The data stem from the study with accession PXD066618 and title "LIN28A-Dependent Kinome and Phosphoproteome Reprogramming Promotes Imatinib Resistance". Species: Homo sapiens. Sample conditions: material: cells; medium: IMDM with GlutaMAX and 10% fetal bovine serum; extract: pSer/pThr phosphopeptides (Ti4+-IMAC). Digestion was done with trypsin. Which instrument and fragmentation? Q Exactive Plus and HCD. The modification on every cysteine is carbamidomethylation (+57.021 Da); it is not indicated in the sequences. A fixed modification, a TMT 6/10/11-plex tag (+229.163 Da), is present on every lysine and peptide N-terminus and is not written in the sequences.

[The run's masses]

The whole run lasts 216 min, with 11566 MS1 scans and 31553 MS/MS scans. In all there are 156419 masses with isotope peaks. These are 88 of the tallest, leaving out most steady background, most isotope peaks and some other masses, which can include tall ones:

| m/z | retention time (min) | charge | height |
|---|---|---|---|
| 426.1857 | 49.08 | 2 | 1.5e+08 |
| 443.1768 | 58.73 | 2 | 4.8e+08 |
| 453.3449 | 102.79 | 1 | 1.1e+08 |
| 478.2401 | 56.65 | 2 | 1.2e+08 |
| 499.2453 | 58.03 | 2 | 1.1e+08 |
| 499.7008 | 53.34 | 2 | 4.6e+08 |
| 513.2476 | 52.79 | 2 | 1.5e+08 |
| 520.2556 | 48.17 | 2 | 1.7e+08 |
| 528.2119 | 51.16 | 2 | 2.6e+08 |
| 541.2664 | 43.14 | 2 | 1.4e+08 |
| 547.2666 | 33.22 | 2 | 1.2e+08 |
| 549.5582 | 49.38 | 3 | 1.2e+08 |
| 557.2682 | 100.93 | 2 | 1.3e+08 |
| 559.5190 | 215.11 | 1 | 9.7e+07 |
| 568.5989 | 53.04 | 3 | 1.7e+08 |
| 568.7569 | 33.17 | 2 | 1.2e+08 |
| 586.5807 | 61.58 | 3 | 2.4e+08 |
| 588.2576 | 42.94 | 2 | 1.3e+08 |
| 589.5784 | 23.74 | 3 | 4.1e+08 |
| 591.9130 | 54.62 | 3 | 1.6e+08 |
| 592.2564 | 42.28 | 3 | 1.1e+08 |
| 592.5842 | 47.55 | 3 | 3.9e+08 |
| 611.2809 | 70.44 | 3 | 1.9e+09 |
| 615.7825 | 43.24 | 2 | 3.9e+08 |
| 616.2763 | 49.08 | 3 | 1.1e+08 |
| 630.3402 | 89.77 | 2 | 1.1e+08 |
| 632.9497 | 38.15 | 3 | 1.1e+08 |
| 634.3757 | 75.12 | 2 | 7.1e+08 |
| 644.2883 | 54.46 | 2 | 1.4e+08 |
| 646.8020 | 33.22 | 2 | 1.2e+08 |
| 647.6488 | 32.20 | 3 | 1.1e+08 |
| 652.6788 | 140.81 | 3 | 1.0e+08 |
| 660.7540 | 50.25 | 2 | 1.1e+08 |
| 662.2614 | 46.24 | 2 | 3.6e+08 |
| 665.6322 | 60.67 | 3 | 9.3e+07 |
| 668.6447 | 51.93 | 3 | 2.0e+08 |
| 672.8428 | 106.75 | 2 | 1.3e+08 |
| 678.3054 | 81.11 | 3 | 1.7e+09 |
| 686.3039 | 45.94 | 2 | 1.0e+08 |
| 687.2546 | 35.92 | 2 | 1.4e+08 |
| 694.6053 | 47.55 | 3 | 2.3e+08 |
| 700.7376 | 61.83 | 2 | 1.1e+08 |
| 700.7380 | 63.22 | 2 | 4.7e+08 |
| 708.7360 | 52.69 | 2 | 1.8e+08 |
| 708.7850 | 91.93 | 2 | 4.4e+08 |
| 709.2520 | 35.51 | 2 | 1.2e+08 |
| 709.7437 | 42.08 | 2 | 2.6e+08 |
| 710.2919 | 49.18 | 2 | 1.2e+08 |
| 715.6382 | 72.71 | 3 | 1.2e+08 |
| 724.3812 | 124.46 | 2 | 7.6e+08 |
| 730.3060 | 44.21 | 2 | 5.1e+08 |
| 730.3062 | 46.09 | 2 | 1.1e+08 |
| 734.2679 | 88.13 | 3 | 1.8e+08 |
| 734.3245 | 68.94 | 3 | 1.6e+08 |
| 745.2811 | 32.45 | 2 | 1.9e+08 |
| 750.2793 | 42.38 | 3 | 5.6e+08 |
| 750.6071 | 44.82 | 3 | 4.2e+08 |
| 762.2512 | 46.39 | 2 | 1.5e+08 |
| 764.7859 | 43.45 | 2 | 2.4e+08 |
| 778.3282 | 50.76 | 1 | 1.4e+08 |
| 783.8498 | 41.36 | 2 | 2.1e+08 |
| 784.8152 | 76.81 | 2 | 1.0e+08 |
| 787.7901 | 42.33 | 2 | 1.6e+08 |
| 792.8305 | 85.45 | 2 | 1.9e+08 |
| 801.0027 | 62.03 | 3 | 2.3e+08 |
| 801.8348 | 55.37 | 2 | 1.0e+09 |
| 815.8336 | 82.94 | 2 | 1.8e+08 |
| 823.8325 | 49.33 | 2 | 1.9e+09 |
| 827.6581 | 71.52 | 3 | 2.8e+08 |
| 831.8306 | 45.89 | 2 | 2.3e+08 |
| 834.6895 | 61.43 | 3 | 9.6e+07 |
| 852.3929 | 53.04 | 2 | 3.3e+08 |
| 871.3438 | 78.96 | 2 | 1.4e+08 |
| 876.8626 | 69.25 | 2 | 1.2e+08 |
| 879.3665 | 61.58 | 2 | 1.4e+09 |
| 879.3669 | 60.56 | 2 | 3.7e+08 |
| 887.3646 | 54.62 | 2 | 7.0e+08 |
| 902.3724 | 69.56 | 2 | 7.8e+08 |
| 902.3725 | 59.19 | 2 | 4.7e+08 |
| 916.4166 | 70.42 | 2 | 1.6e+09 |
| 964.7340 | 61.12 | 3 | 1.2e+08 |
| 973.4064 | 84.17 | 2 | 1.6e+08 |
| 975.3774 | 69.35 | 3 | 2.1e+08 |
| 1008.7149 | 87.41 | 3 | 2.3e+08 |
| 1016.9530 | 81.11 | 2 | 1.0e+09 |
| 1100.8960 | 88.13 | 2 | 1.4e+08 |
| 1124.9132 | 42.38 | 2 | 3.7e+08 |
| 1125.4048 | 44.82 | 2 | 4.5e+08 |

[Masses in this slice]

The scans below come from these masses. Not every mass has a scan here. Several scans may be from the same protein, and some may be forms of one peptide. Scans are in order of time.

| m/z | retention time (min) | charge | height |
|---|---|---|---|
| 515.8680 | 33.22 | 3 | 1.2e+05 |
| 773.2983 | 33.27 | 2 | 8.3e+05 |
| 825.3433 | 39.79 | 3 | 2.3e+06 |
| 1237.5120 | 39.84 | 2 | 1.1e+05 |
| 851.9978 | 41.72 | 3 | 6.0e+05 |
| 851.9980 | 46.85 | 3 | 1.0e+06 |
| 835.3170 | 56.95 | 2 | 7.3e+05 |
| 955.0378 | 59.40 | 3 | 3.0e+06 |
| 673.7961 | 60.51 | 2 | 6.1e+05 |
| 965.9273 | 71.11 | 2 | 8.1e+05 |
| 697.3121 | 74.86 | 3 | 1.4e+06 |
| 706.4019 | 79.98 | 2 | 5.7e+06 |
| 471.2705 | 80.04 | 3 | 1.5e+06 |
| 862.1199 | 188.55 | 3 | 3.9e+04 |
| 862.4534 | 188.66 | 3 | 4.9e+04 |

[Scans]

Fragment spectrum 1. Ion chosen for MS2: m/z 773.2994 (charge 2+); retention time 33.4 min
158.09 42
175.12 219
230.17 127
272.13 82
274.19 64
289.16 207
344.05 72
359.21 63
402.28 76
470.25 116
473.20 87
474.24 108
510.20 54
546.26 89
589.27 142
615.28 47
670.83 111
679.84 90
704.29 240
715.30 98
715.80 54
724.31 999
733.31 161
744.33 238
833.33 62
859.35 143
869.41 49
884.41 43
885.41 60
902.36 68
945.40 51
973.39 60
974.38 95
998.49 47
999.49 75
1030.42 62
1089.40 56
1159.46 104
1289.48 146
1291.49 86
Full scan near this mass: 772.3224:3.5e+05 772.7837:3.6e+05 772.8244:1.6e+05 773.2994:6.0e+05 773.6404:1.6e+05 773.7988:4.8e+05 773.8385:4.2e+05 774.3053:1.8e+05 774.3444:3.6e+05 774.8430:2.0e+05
Shortlist: {"EDDDES[Phospho]AGENR": "99%"}
Protein: Zinc finger protein 697 (ZNF697, Q5TEC3)
Interpreted peaks:
158.09  y1-NH3
175.12  y1
230.17  tag ion
272.13  y2-NH3
289.16  y2
359.21  b1
474.24  b2
546.26  y5
589.27  b3
615.28  y6-H3PO4
704.29  b4
724.31  precursor-H3PO4++
744.33  y7-H3PO4
833.33  b5
859.35  y8-H3PO4
902.36  b6-H3PO4
973.39  b7-H3PO4
974.38  y9-H3PO4
1030.42  b8-H3PO4
1089.40  y10-H3PO4
1159.46  b9-H3PO4

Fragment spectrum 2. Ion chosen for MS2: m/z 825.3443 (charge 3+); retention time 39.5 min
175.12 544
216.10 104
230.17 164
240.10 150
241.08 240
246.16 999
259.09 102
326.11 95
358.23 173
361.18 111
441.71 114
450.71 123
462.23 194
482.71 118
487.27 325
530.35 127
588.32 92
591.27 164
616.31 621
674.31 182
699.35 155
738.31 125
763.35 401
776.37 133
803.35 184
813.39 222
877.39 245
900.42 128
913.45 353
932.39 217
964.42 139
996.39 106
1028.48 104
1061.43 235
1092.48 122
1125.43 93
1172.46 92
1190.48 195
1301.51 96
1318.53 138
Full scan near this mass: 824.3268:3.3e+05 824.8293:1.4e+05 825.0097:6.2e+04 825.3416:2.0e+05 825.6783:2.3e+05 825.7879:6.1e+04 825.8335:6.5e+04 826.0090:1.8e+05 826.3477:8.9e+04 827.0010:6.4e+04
Shortlist: {"QEEM[Oxidation]NSQQEEEEM[Oxidation]ETDAR": "99%"}
Protein: Splicing factor 3B subunit 2 (SF3B2, Q13435)
Interpreted peaks:
175.12  y1
216.10  int. SQ
230.17  tag ion
241.08  int. EE-H2O
246.16  y2
259.09  int. EE
358.23  b1
361.18  y3
462.23  y4
487.27  b2
588.32  a3
591.27  y5
616.31  b3
674.31  y6-CH4SO
699.35  b4-CH4SO
738.31  y6
763.35  b4
803.35  y7-CH4SO
813.39  b5-CH4SO
877.39  b5
900.42  b6-CH4SO
932.39  y8-CH4SO
964.42  b6
996.39  y8
1028.48  b7-CH4SO
1061.43  y9-CH4SO
1092.48  b7
1125.43  y9
1190.48  y10-CH4SO
1318.53  y11-CH4SO

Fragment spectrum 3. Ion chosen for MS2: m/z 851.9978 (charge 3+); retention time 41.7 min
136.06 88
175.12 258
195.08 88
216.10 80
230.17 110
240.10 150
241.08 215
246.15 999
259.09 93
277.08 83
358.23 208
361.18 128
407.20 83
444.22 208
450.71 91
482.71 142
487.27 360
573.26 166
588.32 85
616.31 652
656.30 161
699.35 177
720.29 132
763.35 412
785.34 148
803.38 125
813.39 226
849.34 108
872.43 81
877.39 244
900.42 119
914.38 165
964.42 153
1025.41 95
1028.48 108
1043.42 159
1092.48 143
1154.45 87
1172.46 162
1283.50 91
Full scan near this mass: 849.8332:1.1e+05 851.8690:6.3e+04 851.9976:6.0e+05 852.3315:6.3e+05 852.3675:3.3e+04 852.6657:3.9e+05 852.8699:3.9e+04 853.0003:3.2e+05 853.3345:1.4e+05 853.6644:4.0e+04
Against scan 2, the neutral mass is about 79.96 Da heavier. Shared peaks include scan 2's b3, b4, b5, b6, b7, y1, y2 and y3.
Shortlist: {"QEEM[Oxidation]NSQQEEEEM[Oxidation]ET[Phospho]DAR": "99%"}
Protein: Splicing factor 3B subunit 2 (SF3B2, Q13435)
Interpreted peaks:
175.12  y1
216.10  int. SQ
230.17  tag ion
241.08  int. EE-H2O
246.15  y2
259.09  int. EE
277.08  int. EM[Oxidation]
358.23  b1
361.18  y3
444.22  y4-H3PO4
487.27  b2
573.26  y5-H3PO4
588.32  a3
616.31  b3
699.35  b4-CH4SO
720.29  y6-H3PO4
763.35  b4
813.39  b5-CH4SO
849.34  y7-H3PO4
877.39  b5
900.42  b6-CH4SO
964.42  b6
1028.48  b7-CH4SO
1092.48  b7

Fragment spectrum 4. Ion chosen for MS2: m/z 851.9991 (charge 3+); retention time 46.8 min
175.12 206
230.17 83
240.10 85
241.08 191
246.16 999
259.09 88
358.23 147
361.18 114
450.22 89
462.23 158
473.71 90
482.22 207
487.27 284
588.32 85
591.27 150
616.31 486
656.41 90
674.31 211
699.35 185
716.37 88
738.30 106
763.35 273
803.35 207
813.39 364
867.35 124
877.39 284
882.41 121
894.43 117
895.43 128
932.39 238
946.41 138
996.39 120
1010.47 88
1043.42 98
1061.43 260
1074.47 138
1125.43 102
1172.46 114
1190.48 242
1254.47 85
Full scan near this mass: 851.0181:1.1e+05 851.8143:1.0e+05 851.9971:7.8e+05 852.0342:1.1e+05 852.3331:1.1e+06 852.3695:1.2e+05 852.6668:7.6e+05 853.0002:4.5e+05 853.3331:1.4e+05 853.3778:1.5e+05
Same precursor as scan 3, but 5 min later. A modification may sit on another residue here, which would move the fragments between the two sites. The peaks in common include that scan's b1, b2, b3, b4, b5, y1, y2 and y3.
Shortlist: {"QEEM[Oxidation]NS[Phospho]QQEEEEM[Oxidation]ETDAR": "99%"}
Protein: Splicing factor 3B subunit 2 (SF3B2, Q13435)
Interpreted peaks:
175.12  y1
230.17  tag ion
241.08  int. EE-H2O
246.16  y2
259.09  int. EE
358.23  b1
361.18  y3
462.23  y4
487.27  b2
588.32  a3
591.27  y5
616.31  b3
674.31  y6-CH4SO
699.35  b4-CH4SO
738.30  y6
763.35  b4
803.35  y7-CH4SO
813.39  b5-CH4SO
867.35  y7
877.39  b5
932.39  y8-CH4SO
946.41  b6-H3PO4
996.39  y8
1061.43  y9-CH4SO
1074.47  b7-H3PO4
1125.43  y9
1190.48  y10-CH4SO
1254.47  y10

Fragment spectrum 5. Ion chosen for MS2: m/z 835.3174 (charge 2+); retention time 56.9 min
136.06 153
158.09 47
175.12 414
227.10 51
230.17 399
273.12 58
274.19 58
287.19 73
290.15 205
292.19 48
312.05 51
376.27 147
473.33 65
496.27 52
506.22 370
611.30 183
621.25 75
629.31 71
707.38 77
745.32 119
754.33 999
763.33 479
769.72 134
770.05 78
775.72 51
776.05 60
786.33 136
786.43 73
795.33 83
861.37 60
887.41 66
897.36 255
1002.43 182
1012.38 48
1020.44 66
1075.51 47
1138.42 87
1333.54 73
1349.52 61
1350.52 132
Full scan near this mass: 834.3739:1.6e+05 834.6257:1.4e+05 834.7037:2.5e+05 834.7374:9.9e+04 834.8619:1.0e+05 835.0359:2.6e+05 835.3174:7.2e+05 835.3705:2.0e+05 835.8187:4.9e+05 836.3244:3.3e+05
Shortlist: {"GM[Oxidation]GS[Phospho]DFEDSEDR": "99%"}
Protein: Zinc finger protein 697 (ZNF697, Q5TEC3)
Interpreted peaks:
158.09  y1-NH3
175.12  y1
230.17  tag ion
273.12  y2-NH3
287.19  b1
290.15  y2
506.22  y4
621.25  y5
786.33  precursor-H3PO4++
897.36  y7
1012.38  y8
1138.42  y10-H3PO4

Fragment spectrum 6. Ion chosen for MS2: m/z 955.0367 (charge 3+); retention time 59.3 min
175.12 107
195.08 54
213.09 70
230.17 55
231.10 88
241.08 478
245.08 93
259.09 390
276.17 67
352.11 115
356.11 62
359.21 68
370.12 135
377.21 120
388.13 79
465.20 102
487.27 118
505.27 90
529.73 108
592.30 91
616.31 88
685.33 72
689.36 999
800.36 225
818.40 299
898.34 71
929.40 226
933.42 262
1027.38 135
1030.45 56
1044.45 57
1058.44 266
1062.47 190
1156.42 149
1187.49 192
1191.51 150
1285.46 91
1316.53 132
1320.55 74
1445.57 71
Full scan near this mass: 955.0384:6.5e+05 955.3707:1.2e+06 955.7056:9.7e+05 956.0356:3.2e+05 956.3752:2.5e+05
Shortlist: {"EQES[Phospho]DEEEEEEEEDEPSGATTR": "99%"}
Protein: Biorientation of chromosomes in cell division protein 1-like 1 (BOD1L1, Q8NFC6)
Interpreted peaks:
175.12  y1
230.17  tag ion
231.10  int. EE-CO
241.08  int. EE-H2O
245.08  int. DE
259.09  int. EE
276.17  y2
359.21  b1
370.12  int. EEE-H2O
377.21  y3
388.13  int. EEE
487.27  b2
505.27  y5
592.30  y6
616.31  b3
685.33  b4-H3PO4
689.36  y7
800.36  b5-H3PO4
818.40  y8
898.34  b5
929.40  b6-H3PO4
933.42  y9
1027.38  b6
1044.45  y10-H2O
1058.44  b7-H3PO4
1062.47  y10
1156.42  b7
1187.49  b8-H3PO4
1191.51  y11
1285.46  b8
1316.53  b9-H3PO4
1320.55  y12
1445.57  b10-H3PO4

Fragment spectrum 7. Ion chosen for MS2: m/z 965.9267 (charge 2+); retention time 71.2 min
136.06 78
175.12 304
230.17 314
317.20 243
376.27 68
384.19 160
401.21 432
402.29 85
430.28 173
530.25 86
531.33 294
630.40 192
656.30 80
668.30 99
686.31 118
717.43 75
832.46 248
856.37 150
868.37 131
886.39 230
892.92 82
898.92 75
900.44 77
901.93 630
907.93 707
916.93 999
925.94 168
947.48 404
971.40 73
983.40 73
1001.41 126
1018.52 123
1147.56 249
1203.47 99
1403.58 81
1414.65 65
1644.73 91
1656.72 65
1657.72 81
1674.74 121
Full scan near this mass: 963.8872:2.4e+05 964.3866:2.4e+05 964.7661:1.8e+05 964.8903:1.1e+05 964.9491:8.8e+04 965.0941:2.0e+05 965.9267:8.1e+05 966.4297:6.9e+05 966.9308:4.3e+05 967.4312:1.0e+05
Shortlist: {"SLTVSDDAESS[Phospho]EPER": "65%", "SLTVSDDAES[Phospho]SEPER": "35%"}
The peaks do not settle the modification site.
Protein: Biorientation of chromosomes in cell division protein 1-like 1 (BOD1L1, Q8NFC6)
Interpreted peaks (best match):
175.12  y1
230.17  tag ion
317.20  b1
384.19  y3-NH3
401.21  y3
402.29  a2
430.28  b2
530.25  y4
531.33  b3
630.40  b4
686.31  y6-H3PO4
717.43  b5
832.46  b6
886.39  y8-H3PO4
916.93  precursor-H3PO4++
947.48  b7
1001.41  y9-H3PO4
1018.52  b8
1147.56  b9
1203.47  y11-H3PO4
1403.58  y13-H3PO4

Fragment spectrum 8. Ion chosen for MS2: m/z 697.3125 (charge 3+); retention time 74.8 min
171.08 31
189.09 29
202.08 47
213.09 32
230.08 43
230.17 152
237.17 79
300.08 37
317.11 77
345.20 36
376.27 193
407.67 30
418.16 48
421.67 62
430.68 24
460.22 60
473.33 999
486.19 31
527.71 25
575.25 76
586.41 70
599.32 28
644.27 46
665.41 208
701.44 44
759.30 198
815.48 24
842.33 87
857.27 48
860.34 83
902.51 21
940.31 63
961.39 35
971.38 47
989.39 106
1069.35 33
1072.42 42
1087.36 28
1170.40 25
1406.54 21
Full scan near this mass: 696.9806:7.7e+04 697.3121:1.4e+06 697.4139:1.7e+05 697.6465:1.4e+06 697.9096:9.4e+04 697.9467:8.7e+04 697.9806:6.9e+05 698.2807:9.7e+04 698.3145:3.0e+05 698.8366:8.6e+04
Shortlist: {"DDDS[Phospho]DTETSNDLPK": "99%"}
Protein: Zinc finger protein 639 (ZNF639, Q9UID6)
Interpreted peaks:
171.08  int. TS-H2O
189.09  int. TS
202.08  int. SN
230.08  int. ND
230.17  tag ion
237.17  y2++
317.11  int. SND
345.20  b1
376.27  y1
418.16  int. TSND
460.22  b2
473.33  y2
575.25  b3
586.41  y3
644.27  b4-H3PO4
701.44  y4
759.30  b5-H3PO4
815.48  y5
857.27  b5
860.34  b6-H3PO4
902.51  y6
940.31  b6-H2O
989.39  b7-H3PO4
1069.35  b7-H2O
1087.36  b7
1170.40  b8-H2O
1406.54  b11-H3PO4

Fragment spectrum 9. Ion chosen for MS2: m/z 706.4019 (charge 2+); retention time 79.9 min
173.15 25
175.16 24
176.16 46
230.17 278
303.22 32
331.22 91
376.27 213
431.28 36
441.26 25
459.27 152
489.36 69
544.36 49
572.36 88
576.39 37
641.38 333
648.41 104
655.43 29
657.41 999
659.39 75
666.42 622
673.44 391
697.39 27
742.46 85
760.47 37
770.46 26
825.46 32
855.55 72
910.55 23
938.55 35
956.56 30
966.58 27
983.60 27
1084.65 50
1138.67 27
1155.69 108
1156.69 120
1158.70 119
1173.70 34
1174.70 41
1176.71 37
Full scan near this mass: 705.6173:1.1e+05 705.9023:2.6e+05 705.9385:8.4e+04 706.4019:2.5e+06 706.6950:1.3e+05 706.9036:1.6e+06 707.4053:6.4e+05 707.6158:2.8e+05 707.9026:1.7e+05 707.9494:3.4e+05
Shortlist: {"TQLS[Phospho]PSIK": "99%"}
Protein: Biorientation of chromosomes in cell division protein 1-like 1 (BOD1L1, Q8NFC6)
Interpreted peaks:
230.17  tag ion
303.22  a1
331.22  b1
376.27  y1
431.28  a2
441.26  b2-H2O
459.27  b2
489.36  y2
544.36  a3
572.36  b3
576.39  y3
641.38  b4-H3PO4
655.43  y4-H2O
657.41  precursor-H3PO4++
673.44  y4
697.39  precursor-H2O++
742.46  y5-H3PO4
825.46  b6-H3PO4
855.55  y6-H3PO4
938.55  b7-H3PO4
983.60  y7-H3PO4

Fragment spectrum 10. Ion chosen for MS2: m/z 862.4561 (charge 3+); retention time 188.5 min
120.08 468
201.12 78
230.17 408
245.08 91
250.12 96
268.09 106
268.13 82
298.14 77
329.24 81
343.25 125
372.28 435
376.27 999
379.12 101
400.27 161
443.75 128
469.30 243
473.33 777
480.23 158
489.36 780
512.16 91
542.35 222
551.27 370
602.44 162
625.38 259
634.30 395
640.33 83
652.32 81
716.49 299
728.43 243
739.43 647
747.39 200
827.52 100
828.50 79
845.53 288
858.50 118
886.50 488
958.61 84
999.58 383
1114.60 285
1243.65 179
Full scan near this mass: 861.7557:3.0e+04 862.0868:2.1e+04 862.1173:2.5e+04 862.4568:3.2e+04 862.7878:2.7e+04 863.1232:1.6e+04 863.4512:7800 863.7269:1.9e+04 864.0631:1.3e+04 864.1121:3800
Shortlist: {"LGPQNFIDETS[Phospho]DIENLLK selected as M+1": "70%", "LGPQNFIDET[Phospho]SDIENLLK selected as M+1": "20%"}
The peaks do not settle the modification site.
Protein: Ribosome biogenesis protein BMS1 homolog (BMS1, Q14692)
Interpreted peaks (best match):
120.08  immonium F
230.17  tag ion
245.08  int. DE
343.25  b1
372.28  a2
376.27  y1
400.27  b2
489.36  y2
602.44  y3
625.38  b4
716.49  y4
739.43  b5
827.52  y5-H2O
828.50  y5-NH3
845.53  y5
858.50  a6
886.50  b6
958.61  y6
999.58  b7
1114.60  b8
1243.65  b9

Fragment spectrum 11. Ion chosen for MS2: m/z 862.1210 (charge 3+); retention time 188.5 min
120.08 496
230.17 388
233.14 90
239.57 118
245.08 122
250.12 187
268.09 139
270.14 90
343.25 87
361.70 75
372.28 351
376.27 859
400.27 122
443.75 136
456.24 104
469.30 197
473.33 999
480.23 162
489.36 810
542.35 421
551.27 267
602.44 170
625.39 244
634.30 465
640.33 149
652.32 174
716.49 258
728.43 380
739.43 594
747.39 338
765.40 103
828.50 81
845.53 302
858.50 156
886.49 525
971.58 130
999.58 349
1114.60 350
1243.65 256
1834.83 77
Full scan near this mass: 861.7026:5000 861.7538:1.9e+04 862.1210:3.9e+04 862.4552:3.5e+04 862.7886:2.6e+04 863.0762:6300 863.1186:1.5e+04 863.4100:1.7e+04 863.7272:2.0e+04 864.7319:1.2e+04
Shortlist: {"LGPQNFIDETS[Phospho]DIENLLK": "70%", "LGPQNFIDET[Phospho]SDIENLLK": "20%"}
The peaks do not settle the modification site.
Protein: Ribosome biogenesis protein BMS1 homolog (BMS1, Q14692)
Interpreted peaks (best match):
120.08  immonium F
230.17  tag ion
245.08  int. DE
343.25  b1
372.28  a2
376.27  y1
400.27  b2
489.36  y2
602.44  y3
625.39  b4
716.49  y4
739.43  b5
828.50  y5-NH3
845.53  y5
858.50  a6
886.49  b6
971.58  a7
999.58  b7
1114.60  b8
1243.65  b9

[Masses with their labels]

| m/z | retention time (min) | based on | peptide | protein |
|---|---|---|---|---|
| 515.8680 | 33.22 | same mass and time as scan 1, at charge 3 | EDDDES[Phospho]AGENR | ZNF697 |
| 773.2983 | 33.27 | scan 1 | EDDDES[Phospho]AGENR | ZNF697 |
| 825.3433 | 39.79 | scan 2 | QEEM[Oxidation]NSQQEEEEM[Oxidation]ETDAR | SF3B2 |
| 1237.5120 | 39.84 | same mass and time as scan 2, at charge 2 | QEEM[Oxidation]NSQQEEEEM[Oxidation]ETDAR | SF3B2 |
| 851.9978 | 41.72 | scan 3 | QEEM[Oxidation]NSQQEEEEM[Oxidation]ET[Phospho]DAR | SF3B2 |
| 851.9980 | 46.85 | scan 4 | QEEM[Oxidation]NS[Phospho]QQEEEEM[Oxidation]ETDAR | SF3B2 |
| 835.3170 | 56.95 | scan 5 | GM[Oxidation]GS[Phospho]DFEDSEDR | ZNF697 |
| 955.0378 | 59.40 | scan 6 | EQES[Phospho]DEEEEEEEEDEPSGATTR | BOD1L1 |
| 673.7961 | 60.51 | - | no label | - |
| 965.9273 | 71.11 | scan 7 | SLTVSDDAESS[Phospho]EPER (site uncertain) | BOD1L1 |
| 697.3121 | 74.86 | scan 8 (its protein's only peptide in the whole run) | DDDS[Phospho]DTETSNDLPK | ZNF639 (rests on one peptide) |
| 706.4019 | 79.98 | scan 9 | TQLS[Phospho]PSIK | BOD1L1 |
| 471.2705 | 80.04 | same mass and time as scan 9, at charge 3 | TQLS[Phospho]PSIK | BOD1L1 |
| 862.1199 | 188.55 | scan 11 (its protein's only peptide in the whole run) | LGPQNFIDETS[Phospho]DIENLLK (site uncertain) | BMS1 (rests on one peptide) |
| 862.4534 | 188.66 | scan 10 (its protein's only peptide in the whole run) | LGPQNFIDETS[Phospho]DIENLLK selected as M+1 (site uncertain) | BMS1 (rests on one peptide) |

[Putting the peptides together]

- Scans 1 and 5: 2 peptides of Zinc finger protein 697 (ZNF697, Q5TEC3). These scans cover residues 19-30 and 118-128 of its 545 residues.
- Scans 6, 7 and 9: 3 peptides of Biorientation of chromosomes in cell division protein 1-like 1 (BOD1L1, Q8NFC6). These scans cover residues 2954-2968, 2983-3004 and 3016-3023 of its 3051 residues.